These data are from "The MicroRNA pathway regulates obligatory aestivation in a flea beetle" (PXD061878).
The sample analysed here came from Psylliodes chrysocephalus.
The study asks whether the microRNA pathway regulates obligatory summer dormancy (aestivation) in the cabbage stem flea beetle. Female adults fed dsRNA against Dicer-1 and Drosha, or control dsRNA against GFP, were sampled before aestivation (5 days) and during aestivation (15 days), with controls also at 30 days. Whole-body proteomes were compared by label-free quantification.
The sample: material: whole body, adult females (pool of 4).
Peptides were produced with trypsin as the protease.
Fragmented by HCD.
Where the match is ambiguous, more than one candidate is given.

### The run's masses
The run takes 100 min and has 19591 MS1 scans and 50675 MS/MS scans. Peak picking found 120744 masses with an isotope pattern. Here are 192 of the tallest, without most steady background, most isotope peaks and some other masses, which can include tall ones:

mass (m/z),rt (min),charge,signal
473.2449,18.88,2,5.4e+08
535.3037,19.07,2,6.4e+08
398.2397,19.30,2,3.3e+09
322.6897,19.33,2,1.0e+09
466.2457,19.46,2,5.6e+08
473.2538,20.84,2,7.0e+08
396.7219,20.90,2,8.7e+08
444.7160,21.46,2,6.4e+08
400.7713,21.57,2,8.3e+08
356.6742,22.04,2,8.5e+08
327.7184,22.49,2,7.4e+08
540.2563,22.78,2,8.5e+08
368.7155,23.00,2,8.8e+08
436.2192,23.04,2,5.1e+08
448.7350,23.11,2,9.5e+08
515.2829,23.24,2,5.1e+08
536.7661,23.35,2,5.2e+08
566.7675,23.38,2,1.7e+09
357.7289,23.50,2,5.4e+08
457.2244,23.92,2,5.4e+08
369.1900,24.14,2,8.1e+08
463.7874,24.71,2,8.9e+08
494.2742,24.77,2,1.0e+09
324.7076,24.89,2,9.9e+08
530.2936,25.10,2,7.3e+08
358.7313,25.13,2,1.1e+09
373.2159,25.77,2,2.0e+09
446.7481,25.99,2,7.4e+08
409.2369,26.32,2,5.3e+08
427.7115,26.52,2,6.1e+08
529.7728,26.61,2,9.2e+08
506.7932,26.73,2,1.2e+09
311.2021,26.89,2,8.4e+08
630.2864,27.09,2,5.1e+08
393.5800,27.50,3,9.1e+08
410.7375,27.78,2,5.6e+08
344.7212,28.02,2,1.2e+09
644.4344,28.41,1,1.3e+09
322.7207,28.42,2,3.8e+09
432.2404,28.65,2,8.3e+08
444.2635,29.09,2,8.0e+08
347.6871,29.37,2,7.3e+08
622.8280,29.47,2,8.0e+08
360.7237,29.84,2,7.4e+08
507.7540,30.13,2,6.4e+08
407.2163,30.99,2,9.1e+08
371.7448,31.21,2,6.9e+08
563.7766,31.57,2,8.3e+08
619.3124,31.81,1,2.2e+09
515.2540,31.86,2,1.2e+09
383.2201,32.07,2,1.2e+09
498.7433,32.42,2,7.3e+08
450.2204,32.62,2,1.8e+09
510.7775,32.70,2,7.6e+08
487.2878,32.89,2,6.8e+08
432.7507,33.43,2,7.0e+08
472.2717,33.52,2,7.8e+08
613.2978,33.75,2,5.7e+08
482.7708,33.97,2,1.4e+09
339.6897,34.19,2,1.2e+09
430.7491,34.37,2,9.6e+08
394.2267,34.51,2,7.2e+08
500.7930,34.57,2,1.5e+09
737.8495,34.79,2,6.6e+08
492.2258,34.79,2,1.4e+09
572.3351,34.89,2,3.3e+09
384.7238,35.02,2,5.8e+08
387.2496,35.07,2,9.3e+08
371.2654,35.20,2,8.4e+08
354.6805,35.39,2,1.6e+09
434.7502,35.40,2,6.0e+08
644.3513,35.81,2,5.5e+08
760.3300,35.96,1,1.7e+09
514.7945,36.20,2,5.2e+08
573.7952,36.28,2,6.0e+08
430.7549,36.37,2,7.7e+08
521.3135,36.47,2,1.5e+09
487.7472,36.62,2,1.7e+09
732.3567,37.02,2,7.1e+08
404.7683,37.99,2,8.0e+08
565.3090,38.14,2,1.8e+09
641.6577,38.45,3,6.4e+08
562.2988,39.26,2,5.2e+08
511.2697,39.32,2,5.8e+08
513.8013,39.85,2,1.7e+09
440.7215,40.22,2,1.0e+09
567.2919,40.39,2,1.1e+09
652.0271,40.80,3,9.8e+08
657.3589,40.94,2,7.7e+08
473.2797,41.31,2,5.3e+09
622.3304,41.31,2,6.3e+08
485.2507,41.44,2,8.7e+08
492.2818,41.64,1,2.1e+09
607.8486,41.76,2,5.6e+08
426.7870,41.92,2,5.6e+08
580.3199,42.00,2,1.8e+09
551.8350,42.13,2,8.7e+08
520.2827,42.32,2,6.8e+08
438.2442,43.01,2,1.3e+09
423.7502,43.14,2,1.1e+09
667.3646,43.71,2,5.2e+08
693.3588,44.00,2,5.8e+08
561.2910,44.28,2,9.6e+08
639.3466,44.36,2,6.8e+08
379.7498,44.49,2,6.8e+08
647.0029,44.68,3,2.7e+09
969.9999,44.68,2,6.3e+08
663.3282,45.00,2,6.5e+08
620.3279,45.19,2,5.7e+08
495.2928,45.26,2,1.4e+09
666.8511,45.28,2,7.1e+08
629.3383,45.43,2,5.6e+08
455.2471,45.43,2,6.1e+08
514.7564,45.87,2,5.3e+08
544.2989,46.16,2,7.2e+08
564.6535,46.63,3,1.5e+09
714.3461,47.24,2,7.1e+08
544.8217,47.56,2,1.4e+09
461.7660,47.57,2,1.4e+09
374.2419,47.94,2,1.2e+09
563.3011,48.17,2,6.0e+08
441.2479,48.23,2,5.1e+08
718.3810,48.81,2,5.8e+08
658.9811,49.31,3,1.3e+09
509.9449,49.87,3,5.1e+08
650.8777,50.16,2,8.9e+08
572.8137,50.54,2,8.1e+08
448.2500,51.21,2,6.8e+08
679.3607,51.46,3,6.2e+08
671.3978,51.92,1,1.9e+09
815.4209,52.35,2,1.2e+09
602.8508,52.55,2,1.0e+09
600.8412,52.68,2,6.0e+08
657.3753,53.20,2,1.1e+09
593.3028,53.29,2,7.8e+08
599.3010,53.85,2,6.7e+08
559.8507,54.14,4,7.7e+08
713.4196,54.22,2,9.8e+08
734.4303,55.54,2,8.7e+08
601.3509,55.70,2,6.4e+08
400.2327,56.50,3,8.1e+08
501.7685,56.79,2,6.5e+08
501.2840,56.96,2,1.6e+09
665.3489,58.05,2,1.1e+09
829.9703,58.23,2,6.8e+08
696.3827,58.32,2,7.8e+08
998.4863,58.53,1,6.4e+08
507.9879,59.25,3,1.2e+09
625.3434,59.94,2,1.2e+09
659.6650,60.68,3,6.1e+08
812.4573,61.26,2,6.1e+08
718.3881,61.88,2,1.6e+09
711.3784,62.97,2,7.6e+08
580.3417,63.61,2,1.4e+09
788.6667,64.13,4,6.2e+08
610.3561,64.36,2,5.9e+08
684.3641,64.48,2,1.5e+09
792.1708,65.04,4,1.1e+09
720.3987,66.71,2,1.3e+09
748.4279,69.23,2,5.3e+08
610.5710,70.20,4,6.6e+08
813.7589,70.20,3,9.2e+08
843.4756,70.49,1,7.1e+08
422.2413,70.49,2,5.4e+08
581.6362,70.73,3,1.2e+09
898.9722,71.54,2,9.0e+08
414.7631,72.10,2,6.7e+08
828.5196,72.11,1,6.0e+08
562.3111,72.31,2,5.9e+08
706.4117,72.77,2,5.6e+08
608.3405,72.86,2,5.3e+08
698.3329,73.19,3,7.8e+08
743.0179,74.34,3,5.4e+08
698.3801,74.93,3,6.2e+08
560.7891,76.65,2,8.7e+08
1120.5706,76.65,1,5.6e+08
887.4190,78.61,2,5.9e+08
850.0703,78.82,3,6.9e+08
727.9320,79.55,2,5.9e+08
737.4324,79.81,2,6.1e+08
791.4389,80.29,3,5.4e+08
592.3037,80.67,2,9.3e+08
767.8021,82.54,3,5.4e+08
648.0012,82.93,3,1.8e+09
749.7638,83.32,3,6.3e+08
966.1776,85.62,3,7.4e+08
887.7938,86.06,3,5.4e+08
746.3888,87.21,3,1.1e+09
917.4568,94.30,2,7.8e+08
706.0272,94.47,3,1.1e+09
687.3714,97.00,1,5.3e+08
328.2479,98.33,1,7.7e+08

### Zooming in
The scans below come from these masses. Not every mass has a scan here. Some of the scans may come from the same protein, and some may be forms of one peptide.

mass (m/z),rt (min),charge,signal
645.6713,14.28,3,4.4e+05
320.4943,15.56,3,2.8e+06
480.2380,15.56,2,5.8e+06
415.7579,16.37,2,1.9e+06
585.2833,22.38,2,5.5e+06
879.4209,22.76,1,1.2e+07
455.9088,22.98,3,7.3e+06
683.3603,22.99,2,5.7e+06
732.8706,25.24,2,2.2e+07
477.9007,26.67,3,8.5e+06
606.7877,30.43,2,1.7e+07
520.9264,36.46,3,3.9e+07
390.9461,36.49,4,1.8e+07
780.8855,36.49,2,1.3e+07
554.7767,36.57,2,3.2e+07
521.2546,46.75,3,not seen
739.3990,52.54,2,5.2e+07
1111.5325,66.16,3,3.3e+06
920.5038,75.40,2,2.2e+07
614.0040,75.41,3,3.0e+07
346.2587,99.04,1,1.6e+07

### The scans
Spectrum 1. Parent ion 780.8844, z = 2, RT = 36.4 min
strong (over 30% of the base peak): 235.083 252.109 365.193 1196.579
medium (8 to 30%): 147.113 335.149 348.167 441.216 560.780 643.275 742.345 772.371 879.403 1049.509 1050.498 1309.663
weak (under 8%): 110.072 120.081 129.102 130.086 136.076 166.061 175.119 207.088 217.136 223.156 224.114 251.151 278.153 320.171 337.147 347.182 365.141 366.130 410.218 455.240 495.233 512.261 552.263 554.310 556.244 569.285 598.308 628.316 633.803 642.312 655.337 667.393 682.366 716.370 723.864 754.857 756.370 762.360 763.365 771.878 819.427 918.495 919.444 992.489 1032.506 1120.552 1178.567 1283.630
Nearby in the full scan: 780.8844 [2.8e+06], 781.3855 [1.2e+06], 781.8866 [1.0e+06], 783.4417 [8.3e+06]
Peaks accounted for:
147.113: y1 +K
278.153: y2 +M
441.216: y3 +Y
556.244: y4 +D
643.275: y5 +S
742.345: y6 +V
879.403: y7 +H
992.489: y8 +I
1049.509: y9 +G
1196.579: y10 +F
1309.663: y11 +I
655.337: y11^2
723.864: y12^2 +H
252.109: b2 +NH
365.193: b3 +I
512.261: b4 +F
569.285: b5 +G
682.366: b6 +I
819.427: b7 +H
410.218: b7^2
918.495: b8 +V
1120.552: b10 +SD
560.780: b10^2
642.312: b11^2 +Y
129.102: y1-H2O
130.086: y1-NH3
1178.567: y10-H2O
235.083: b2-NH3
347.182: b3-H2O
348.167: b3-NH3
495.233: b4-NH3
633.803: b11-NH3^2
224.114: a2
771.878: precursor-H2O^2
772.371: precursor-NH3^2
223.156: internal HI-CO
251.151: internal HI
366.130: internal SDY
455.240: internal HIFG
110.072: imm H
120.081: imm F
136.076: imm Y
Best match: NHIFGIHVSDYMK
Reliability: firm
Runners-up: none found

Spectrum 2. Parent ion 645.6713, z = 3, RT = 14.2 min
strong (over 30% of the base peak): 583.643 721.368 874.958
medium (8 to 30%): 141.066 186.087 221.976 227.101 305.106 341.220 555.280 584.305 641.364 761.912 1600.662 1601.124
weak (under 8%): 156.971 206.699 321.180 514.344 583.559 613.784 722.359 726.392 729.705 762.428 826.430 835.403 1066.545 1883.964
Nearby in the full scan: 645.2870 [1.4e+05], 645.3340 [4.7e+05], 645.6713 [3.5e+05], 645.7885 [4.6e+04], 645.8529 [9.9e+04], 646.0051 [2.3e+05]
Peaks accounted for:
641.364: y6
321.180: y6^2
1066.545: y10
726.392: y13^2 +EKK
761.912: y14^2 +A
826.430: y15^2 +E
874.958: y16^2 +P
583.643: y16^3
186.087: b2 +AN
Best match: ANPEAEKKPEQAPPATQK picked at isotope +1
Reliability: good
Runners-up: none found

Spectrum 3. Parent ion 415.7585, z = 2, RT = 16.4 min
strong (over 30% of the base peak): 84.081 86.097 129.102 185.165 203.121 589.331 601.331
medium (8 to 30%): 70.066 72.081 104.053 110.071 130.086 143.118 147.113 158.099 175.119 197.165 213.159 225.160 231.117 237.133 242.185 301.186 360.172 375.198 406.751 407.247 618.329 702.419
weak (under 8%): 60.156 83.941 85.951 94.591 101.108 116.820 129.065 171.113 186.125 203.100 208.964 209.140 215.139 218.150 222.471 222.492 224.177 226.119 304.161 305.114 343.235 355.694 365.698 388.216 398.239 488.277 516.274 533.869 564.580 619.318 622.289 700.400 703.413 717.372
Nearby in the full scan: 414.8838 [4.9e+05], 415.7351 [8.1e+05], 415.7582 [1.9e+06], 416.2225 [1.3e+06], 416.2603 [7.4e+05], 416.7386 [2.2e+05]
Peaks accounted for:
175.119: y1 +R
304.161: y2 +E
375.198: y3 +A
488.277: y4 +L
589.331: y5 +T
702.419: y6 +L
242.185: b2 +KL
343.235: b3 +T
224.177: b2-H2O
225.160: b2-NH3
101.108: a1
406.751: precursor-H2O^2
407.247: precursor-NH3^2
84.081: imm K-NH3
86.097: imm L/I
Best match: KLTLAER
Reliability: firm
Runners-up: none found

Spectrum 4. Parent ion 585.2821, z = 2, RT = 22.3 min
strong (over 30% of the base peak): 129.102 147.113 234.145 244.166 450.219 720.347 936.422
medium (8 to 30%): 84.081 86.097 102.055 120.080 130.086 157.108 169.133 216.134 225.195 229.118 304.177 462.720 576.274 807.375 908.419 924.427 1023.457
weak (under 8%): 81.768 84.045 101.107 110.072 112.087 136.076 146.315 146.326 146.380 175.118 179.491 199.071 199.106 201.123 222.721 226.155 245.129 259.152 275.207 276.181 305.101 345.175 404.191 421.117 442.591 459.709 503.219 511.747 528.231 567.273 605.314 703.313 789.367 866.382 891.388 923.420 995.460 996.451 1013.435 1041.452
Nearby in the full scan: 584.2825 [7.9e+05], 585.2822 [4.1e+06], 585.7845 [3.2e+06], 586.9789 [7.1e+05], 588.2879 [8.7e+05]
Peaks accounted for:
147.113: y1 +K
234.145: y2 +S
450.219: y4 +SE
866.382: y8
304.177: b2 +RF
605.314: b5 +PGF
720.347: b6 +D
807.375: b7 +S
404.191: b7^2
936.422: b8 +E
1023.457: b9 +S
129.102: y1-H2O
130.086: y1-NH3
216.134: y2-H2O
345.175: y3-H2O
703.313: b6-NH3
789.367: b7-H2O
459.709: b8-H2O^2
503.219: b9-H2O^2
276.181: a2
908.419: a8
995.460: a9
576.274: precursor-H2O^2
245.129: internal FP
84.045: imm E-H2O
84.081: imm K-NH3
101.107: imm K
102.055: imm E
112.087: imm R-NH3
120.080: imm F
Best match: RFPGFDSESK
Reliability: firm
Runners-up: none found

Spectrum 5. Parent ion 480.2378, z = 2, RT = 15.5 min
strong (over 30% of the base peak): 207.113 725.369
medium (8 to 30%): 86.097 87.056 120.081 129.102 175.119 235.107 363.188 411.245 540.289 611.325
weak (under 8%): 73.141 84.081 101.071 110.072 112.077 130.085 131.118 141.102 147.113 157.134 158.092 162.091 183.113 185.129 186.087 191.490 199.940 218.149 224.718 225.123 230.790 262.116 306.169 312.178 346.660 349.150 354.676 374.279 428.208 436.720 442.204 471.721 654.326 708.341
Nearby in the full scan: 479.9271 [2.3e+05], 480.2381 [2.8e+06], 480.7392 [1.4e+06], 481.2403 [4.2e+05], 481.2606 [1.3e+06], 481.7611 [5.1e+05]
Peaks accounted for:
175.119: y1 +R
312.178: y2 +H
411.245: y3 +V
540.289: y4 +E
611.325: y5 +A
306.169: y5^2
725.369: y6 +N
363.188: y6^2
436.720: y7^2 +F
235.107: b2 +SF
349.150: b3 +N
158.092: y1-NH3
708.341: y6-NH3
354.676: y6-NH3^2
428.208: y7-NH3^2
207.113: a2
471.721: precursor-NH3^2
186.087: internal NA
262.116: internal FN
87.056: imm N
110.072: imm H
120.081: imm F
Best match: SFNAEVHR
Reliability: firm
Runners-up: none found

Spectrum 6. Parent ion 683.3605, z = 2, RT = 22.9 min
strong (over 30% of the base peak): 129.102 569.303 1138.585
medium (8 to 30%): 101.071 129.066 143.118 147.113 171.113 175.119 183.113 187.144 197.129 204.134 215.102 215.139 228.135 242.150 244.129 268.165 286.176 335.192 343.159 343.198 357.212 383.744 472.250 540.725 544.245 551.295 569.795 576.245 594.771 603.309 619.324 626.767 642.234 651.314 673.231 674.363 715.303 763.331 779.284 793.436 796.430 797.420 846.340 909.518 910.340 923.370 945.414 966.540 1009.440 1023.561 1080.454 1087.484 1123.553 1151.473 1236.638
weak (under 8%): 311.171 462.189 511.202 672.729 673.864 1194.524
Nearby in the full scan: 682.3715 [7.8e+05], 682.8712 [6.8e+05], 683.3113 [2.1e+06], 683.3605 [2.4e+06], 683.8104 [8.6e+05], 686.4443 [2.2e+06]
Peaks accounted for:
147.113: y1 +K
335.192: y3 +ST
472.250: y4 +H
569.303: y5 +P
796.430: y7 +NI
909.518: y8 +L
966.540: y9 +G
1023.561: y10 +G
1138.585: y11 +D
569.795: y11^2
619.324: y12^2 +V
129.066: b2 +GA
228.135: b3 +V
343.159: b4 +D
797.420: b9
129.102: y1-H2O
551.295: y5-H2O
101.071: a2
674.363: precursor-H2O^2
Best match: GAVDGGLNIPHSTK
Reliability: firm
Runners-up: none found
Further peaks fit a co-eluting peptide: AVASLC(cam)C(cam)GGADVGK (2+, m/z 682.82): b2 171.113, y2 204.134, b3 242.150, y7 603.309, y9 923.370, y12 1194.524

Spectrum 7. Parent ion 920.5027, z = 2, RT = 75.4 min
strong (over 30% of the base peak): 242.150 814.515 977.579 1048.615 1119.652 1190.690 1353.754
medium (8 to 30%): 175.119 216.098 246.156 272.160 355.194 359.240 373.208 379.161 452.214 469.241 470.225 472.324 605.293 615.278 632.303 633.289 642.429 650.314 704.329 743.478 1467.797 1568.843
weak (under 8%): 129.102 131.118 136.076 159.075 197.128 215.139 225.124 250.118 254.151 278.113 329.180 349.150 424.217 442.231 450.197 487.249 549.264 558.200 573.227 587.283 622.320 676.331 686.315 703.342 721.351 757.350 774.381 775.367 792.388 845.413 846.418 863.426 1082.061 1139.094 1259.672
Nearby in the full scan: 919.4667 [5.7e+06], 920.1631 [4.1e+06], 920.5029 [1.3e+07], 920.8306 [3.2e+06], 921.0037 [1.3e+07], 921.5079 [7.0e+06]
Peaks accounted for:
175.119: y1 +R
246.156: y2 +A
359.240: y3 +L
472.324: y4 +L
642.429: y6 +GL
743.478: y7 +T
814.515: y8 +A
977.579: y9 +Y
1048.615: y10 +A
1119.652: y11 +A
1190.690: y12 +A
1353.754: y13 +Y
1467.797: y14 +N
1568.843: y15 +T
159.075: b2 +TG
272.160: b3 +L
373.208: b4 +T
487.249: b5 +N
650.314: b6 +Y
721.351: b7 +A
792.388: b8 +A
863.426: b9 +A
254.151: b3-H2O
355.194: b4-H2O
469.241: b5-H2O
470.225: b5-NH3
632.303: b6-H2O
633.289: b6-NH3
703.342: b7-H2O
704.329: b7-NH3
774.381: b8-H2O
775.367: b8-NH3
845.413: b9-H2O
622.320: a6
197.128: internal LT-H2O
215.139: internal LT
216.098: internal TN
250.118: internal NY-CO
278.113: internal NY
329.180: internal LTN
349.150: internal NYA
379.161: internal TNY
450.197: internal TNYA
136.076: imm Y
Best match: TGLTNYAAAYATGLLLAR
Reliability: firm
Runners-up: none found

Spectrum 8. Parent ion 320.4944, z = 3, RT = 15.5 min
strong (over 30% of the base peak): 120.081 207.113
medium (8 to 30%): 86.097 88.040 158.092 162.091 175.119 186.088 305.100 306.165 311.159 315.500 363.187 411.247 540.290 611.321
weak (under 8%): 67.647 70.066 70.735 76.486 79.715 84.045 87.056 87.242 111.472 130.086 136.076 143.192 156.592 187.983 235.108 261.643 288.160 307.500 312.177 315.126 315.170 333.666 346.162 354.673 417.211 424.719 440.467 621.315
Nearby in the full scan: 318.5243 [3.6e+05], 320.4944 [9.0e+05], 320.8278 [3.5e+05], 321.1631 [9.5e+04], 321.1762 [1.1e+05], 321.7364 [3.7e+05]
The same neutral mass as scan 5, at another charge and at about the same time. The peaks in common include that scan's b2, y1, y2, y3, y4, y5, y5^2 and y6^2.
Peaks accounted for:
175.119: y1 +R
312.177: y2 +H
156.592: y2^2
411.247: y3 +V
540.290: y4 +E
611.321: y5 +A
306.165: y5^2
363.187: y6^2 +N
235.108: b2 +SF
158.092: y1-NH3
261.643: y4-H2O^2
354.673: y6-NH3^2
207.113: a2
186.088: internal NA
84.045: imm E-H2O
87.056: imm N
120.081: imm F
Best match: SFNAEVHR
Reliability: firm
Runners-up: none found

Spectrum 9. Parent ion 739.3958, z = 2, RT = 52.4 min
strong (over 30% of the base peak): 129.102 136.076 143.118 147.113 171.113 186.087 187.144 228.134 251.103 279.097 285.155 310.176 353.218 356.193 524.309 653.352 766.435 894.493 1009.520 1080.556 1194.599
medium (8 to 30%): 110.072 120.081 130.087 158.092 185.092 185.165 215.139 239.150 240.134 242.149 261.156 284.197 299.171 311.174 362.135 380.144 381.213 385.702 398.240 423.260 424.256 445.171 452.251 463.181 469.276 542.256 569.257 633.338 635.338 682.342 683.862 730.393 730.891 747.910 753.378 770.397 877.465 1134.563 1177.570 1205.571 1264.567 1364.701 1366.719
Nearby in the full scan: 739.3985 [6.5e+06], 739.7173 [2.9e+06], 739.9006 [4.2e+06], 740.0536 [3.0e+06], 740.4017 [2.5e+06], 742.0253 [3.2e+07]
Peaks accounted for:
147.113: y1 +K
310.176: y2 +Y
423.260: y3 +I
524.309: y4 +T
653.352: y5 +E
766.435: y6 +I
894.493: y7 +Q
1009.520: y8 +D
1080.556: y9 +A
1194.599: y10 +N
1364.701: y12 +GI
171.113: b2 +LG
284.197: b3 +I
398.240: b4 +N
469.276: b5 +A
129.102: y1-H2O
130.087: y1-NH3
635.338: y5-H2O
877.465: y7-NH3
1177.570: y10-NH3
381.213: b4-NH3
452.251: b5-NH3
143.118: a2
730.393: precursor-H2O^2
730.891: precursor-NH3^2
158.092: internal NA-CO
186.087: internal NA
187.144: internal TI-CO
215.139: internal TI
228.134: internal IN
242.149: internal QI
285.155: internal GIN
299.171: internal INA
356.193: internal GINA
136.076: imm Y
Best match: LGINADQIETIYK
Reliability: firm
Runners-up: none found

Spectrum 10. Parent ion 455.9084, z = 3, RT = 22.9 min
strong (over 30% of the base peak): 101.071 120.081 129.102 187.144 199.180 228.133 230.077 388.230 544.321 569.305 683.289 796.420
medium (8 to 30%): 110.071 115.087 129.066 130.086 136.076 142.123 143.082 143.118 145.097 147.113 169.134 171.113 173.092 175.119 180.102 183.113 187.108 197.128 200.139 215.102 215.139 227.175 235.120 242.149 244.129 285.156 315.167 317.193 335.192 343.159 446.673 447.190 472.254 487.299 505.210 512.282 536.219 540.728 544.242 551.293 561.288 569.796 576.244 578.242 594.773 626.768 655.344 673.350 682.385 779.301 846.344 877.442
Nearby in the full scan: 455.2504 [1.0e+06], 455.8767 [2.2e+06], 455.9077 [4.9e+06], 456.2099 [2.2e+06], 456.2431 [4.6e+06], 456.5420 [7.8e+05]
The same neutral mass as scan 6, in a different charge state and at about the same time. The peaks in common include scan 6's b3, b4, y1, y3, y4, y5, y7 and y11^2.
Peaks accounted for:
147.113: y1 +K
335.192: y3 +ST
472.254: y4 +H
569.305: y5 +P
285.156: y5^2
682.385: y6 +I
796.420: y7 +N
512.282: y10^2 +GGL
569.796: y11^2 +D
129.066: b2 +GA
228.133: b3 +V
343.159: b4 +D
129.102: y1-H2O
130.086: y1-NH3
551.293: y5-H2O
561.288: y11-NH3^2
877.442: b10-NH3
101.071: a2
200.139: a3
315.167: a4
230.077: internal DGG
110.071: imm H
Best match: GAVDGGLNIPHSTK
Reliability: firm
Runners-up: none found

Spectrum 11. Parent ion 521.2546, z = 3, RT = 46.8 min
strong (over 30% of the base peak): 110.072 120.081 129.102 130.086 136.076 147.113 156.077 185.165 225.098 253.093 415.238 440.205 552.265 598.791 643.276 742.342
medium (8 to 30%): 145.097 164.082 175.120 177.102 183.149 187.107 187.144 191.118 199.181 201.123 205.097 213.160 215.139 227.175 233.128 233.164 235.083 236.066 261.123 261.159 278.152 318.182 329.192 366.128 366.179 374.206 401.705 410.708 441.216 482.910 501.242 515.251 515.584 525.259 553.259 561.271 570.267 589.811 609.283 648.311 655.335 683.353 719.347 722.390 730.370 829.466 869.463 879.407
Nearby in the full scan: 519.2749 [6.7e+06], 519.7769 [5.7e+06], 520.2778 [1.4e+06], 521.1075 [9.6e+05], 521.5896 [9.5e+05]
Against scan 1, this peptide measures about 0.99 Da heavier. Recurring here: scan 1's y1, y2, y3, y5, y6, y7 and y11^2. Shifted by that mass, divided by the ion's charge: scan 1's b2 to 253.093, b3 to 366.179, b5 to 570.267, b6 to 683.353, b7^2 to 410.708.
Peaks accounted for:
147.113: y1 +K
278.152: y2 +M
441.216: y3 +Y
643.276: y5 +SD
742.342: y6 +V
879.407: y7 +H
440.205: y7^2
525.259: y9^2 +GI
598.791: y10^2 +F
655.335: y11^2 +I
482.910: y12^3 +H
253.093: b2 +N(deam)H
366.179: b3 +I
570.267: b5 +FG
683.353: b6 +I
410.708: b7^2 +H
561.271: b10^2 +VSD
129.102: y1-H2O
130.086: y1-NH3
261.123: y2-NH3
235.083: b2-H2O
236.066: b2-NH3
401.705: b7-H2O^2
225.098: a2
515.251: precursor-H2O^3
515.584: precursor-NH3^3
177.102: internal FG-CO
187.107: internal VS
205.097: internal FG
233.164: internal IF-CO
261.159: internal IF
318.182: internal IFG
366.128: internal SDY
110.072: imm H
120.081: imm F
136.076: imm Y
Best match: N(deam)HIFGIHVSDYMK
Reliability: firm
Runners-up: none found

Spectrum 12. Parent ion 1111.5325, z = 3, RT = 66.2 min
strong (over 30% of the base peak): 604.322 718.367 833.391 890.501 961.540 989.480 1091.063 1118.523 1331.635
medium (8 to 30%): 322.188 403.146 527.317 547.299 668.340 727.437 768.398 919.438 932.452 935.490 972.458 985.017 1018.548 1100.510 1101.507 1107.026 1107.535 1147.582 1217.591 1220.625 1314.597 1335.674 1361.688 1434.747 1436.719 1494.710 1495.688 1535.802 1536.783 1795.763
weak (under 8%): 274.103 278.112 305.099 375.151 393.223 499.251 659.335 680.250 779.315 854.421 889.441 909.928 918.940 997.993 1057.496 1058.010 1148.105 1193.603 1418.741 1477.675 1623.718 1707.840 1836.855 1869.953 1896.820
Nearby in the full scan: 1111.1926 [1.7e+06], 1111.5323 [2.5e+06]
Peaks accounted for:
322.188: y2 +FR
393.223: y3 +A
547.299: y5 +PG
604.322: y6 +G
718.367: y7 +N
833.391: y8 +D
932.452: y9 +V
989.480: y10 +G
1118.523: y11 +E
1217.591: y12 +V
1331.635: y13 +N
1494.710: y14 +Y
1623.718: y15 +E
1795.763: y17 +GD
1896.820: y18 +T
527.317: b5
727.437: b7 +SL
890.501: b8 +Y
961.540: b9 +A
1018.548: b10 +G
1335.674: b13 +TTD
668.340: b13^2
1434.747: b14 +V
1535.802: b15 +T
768.398: b15^2
1707.840: b17 +GD
854.421: b17^2
1836.855: b18 +E
918.940: b18^2
1057.496: b20^2 +YN
1107.026: b21^2 +V
972.458: y10-NH3
1100.510: y11-H2O
1101.507: y11-NH3
1314.597: y13-NH3
1477.675: y14-NH3
659.335: b13-H2O^2
909.928: b18-H2O^2
274.103: internal TGD
278.112: internal YN
375.151: internal GTTD
403.146: internal TGDE
919.438: b18^2 isotope
1107.535: b21^2 isotope
Best match: KLGLDSLYAGTTDVTGDEYNVEGVDNGPGAFR picked at isotope +2
Reliability: firm
Runners-up: none found

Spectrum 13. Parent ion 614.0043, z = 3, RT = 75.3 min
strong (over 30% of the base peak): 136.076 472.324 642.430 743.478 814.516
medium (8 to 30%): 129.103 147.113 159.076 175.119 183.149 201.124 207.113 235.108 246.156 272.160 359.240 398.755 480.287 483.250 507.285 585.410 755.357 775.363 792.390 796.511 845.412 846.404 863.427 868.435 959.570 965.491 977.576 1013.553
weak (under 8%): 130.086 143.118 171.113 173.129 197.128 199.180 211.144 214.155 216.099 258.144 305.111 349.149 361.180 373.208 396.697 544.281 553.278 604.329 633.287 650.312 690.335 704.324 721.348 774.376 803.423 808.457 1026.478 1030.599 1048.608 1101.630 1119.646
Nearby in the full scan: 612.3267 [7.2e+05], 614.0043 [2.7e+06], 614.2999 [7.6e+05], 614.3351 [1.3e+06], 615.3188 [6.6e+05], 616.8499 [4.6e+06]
Same neutral mass as scan 7, in a different charge state and at about the same time. The peaks in common include that scan's y3, y4, y6, y7, y8, y9, y10 and y11.
Peaks accounted for:
175.119: y1 +R
246.156: y2 +A
359.240: y3 +L
472.324: y4 +L
585.410: y5 +L
642.430: y6 +G
743.478: y7 +T
814.516: y8 +A
977.576: y9 +Y
1048.608: y10 +A
1119.646: y11 +A
159.076: b2 +TG
272.160: b3 +L
373.208: b4 +T
650.312: b6 +NY
721.348: b7 +A
792.390: b8 +A
863.427: b9 +A
1026.478: b10 +Y
796.511: y8-H2O
398.755: y8-H2O^2
959.570: y9-H2O
480.287: y9-H2O^2
1030.599: y10-H2O
1101.630: y11-H2O
633.287: b6-NH3
704.324: b7-NH3
774.376: b8-H2O
775.363: b8-NH3
845.412: b9-H2O
846.404: b9-NH3
143.118: internal GL-CO
171.113: internal GL
207.113: internal YA-CO
216.099: internal TN
235.108: internal YA
349.149: internal NYA
136.076: imm Y
Best match: TGLTNYAAAYATGLLLAR
Reliability: firm
Runners-up: none found

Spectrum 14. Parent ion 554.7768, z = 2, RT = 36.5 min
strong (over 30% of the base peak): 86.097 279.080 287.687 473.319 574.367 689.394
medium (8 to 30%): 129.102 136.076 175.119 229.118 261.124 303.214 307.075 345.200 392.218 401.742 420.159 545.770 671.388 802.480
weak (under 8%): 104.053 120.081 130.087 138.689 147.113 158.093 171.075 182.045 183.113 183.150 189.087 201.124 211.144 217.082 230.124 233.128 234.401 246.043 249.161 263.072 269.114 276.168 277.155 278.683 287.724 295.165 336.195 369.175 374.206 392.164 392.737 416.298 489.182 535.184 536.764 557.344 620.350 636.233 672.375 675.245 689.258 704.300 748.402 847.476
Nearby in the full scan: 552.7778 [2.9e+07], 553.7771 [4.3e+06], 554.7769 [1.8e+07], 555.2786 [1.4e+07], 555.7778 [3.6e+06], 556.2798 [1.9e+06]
Peaks accounted for:
175.119: y1 +R
303.214: y2 +K
416.298: y3 +L
473.319: y4 +G
574.367: y5 +T
287.687: y5^2
689.394: y6 +D
345.200: y6^2
802.480: y7 +L
401.742: y7^2
307.075: b2 +C(pyrocam)Y
420.159: b3 +L
535.184: b4 +D
636.233: b5 +T
158.093: y1-NH3
557.344: y5-NH3
278.683: y5-H2O^2
671.388: y6-H2O
336.195: y6-H2O^2
392.737: y7-H2O^2
675.245: b6-H2O
279.080: a2
392.164: a3
545.770: precursor-H2O^2
189.087: internal DT-CO
201.124: internal LD-CO
217.082: internal DT
229.118: internal LD
249.161: internal YL-CO
277.155: internal YL
86.097: imm L/I
136.076: imm Y
Best match: C(pyrocam)YLDTGLKR
Reliability: fair
Runners-up: none found

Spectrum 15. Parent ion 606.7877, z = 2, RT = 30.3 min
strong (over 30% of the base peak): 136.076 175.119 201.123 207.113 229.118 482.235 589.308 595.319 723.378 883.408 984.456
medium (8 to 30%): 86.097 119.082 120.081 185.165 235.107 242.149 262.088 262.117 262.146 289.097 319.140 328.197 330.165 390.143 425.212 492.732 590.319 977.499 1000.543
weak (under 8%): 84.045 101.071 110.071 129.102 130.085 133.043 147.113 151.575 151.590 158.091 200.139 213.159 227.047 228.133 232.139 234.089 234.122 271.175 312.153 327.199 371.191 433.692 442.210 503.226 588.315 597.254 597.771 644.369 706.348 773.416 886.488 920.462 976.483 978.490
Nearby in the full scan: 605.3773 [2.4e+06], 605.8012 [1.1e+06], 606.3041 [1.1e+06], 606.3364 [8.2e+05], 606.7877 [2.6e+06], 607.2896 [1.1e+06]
Peaks accounted for:
175.119: y1 +R
425.212: y3 +YS
482.235: y4 +G
595.319: y5 +I
723.378: y6 +Q
883.408: y7 +C(cam)
442.210: y7^2
984.456: y8 +T
492.732: y8^2
229.118: b2 +DI
330.165: b3 +T
158.091: y1-NH3
706.348: y6-NH3
433.692: y7-NH3^2
312.153: b3-H2O
201.123: a2
242.149: internal QI
289.097: internal C(cam)Q
390.143: internal TC(cam)Q
503.226: internal ITC(cam)Q
84.045: imm Q-NH3
86.097: imm L/I
101.071: imm Q
133.043: imm C(cam)
136.076: imm Y
Best match: DITC(cam)QIGYSR
Reliability: firm
Runners-up: none found

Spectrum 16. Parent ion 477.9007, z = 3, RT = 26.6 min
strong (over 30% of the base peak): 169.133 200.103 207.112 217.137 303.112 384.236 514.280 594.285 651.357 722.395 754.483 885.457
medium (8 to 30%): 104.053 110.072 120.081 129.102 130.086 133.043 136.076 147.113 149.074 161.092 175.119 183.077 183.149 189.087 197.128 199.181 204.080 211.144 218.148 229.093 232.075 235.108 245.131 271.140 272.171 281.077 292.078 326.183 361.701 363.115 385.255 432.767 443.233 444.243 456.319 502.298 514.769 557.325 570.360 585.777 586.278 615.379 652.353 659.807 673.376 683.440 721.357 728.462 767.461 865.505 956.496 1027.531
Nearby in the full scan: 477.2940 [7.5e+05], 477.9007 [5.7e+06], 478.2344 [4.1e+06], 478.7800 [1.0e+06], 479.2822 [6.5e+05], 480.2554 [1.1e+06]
Peaks accounted for:
175.119: y1 +R
272.171: y2 +P
385.255: y3 +L
651.357: y5 +HE
326.183: y5^2
722.395: y6 +A
361.701: y6^2
885.457: y7 +Y
443.233: y7^2
956.496: y8 +A
1027.531: y9 +A
594.285: y10^2 +C(cam)
659.807: y11^2 +M
245.131: b2 +IM
585.777: y10-NH3^2
217.137: a2
303.112: internal C(cam)AA
363.115: internal MC(cam)A
104.053: imm M
110.072: imm H
133.043: imm C(cam)
136.076: imm Y
586.278: y10-NH3^2 isotope
Best match: IMC(cam)AAYAHELPR
Reliability: firm
Runners-up: none found
Further peaks fit a co-eluting peptide: AQALNPLVK (2+, m/z 477.29): y1 147.113, b2 200.103, b3 271.140, y4 456.319, y5 570.360, y7 754.483

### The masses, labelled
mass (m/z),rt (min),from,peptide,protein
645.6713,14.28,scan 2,ANPEAEKKPEQAPPATQK picked at isotope +1,Large ribosomal subunit protein uL18 (A0A9P0G8F7)
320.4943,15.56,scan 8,SFNAEVHR,Large ribosomal subunit protein uL18 (A0A9P0G8F7)
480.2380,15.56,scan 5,SFNAEVHR,Large ribosomal subunit protein uL18 (A0A9P0G8F7)
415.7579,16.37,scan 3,KLTLAER,Large ribosomal subunit protein uL18 (A0A9P0G8F7)
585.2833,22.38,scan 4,RFPGFDSESK,Large ribosomal subunit protein uL18 (A0A9P0G8F7)
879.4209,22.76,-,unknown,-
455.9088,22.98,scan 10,GAVDGGLNIPHSTK,Large ribosomal subunit protein uL18 (A0A9P0G8F7)
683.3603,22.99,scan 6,GAVDGGLNIPHSTK,Large ribosomal subunit protein uL18 (A0A9P0G8F7)
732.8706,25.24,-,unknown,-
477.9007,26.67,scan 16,IMC(cam)AAYAHELPR,Large ribosomal subunit protein uL18 (A0A9P0G8F7)
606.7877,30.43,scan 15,DITC(cam)QIGYSR,Large ribosomal subunit protein uL18 (A0A9P0G8F7)
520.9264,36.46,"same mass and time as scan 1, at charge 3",NHIFGIHVSDYMK,Large ribosomal subunit protein uL18 (A0A9P0G8F7)
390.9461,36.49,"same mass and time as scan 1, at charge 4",NHIFGIHVSDYMK,Large ribosomal subunit protein uL18 (A0A9P0G8F7)
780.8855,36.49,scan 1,NHIFGIHVSDYMK,Large ribosomal subunit protein uL18 (A0A9P0G8F7)
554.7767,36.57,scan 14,C(pyrocam)YLDTGLKR (uncertain),"Large ribosomal subunit protein uL18 (A0A9P0G8F7), if the peptide is right"
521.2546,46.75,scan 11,N(deam)HIFGIHVSDYMK,Large ribosomal subunit protein uL18 (A0A9P0G8F7)
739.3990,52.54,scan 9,LGINADQIETIYK,Large ribosomal subunit protein uL18 (A0A9P0G8F7)
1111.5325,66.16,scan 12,KLGLDSLYAGTTDVTGDEYNVEGVDNGPGAFR picked at isotope +2,Large ribosomal subunit protein uL18 (A0A9P0G8F7)
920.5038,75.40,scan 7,TGLTNYAAAYATGLLLAR,Large ribosomal subunit protein uL18 (A0A9P0G8F7)
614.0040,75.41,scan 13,TGLTNYAAAYATGLLLAR,Large ribosomal subunit protein uL18 (A0A9P0G8F7)
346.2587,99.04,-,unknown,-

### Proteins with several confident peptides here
- Scans 1, 2, 3, 4, 5, 6, 7, 8, 9, 10, 11, 12, 13, 15 and 16: 11 peptides of Large ribosomal subunit protein uL18 (PSYICH_LOCUS7835, A0A9P0G8F7). These scans cover residues 59-68, 74-85, 90-107, 112-143, 165-209, 229-241, 249-266 and 272-278 of its 298 residues. Scan 14 may belong here too.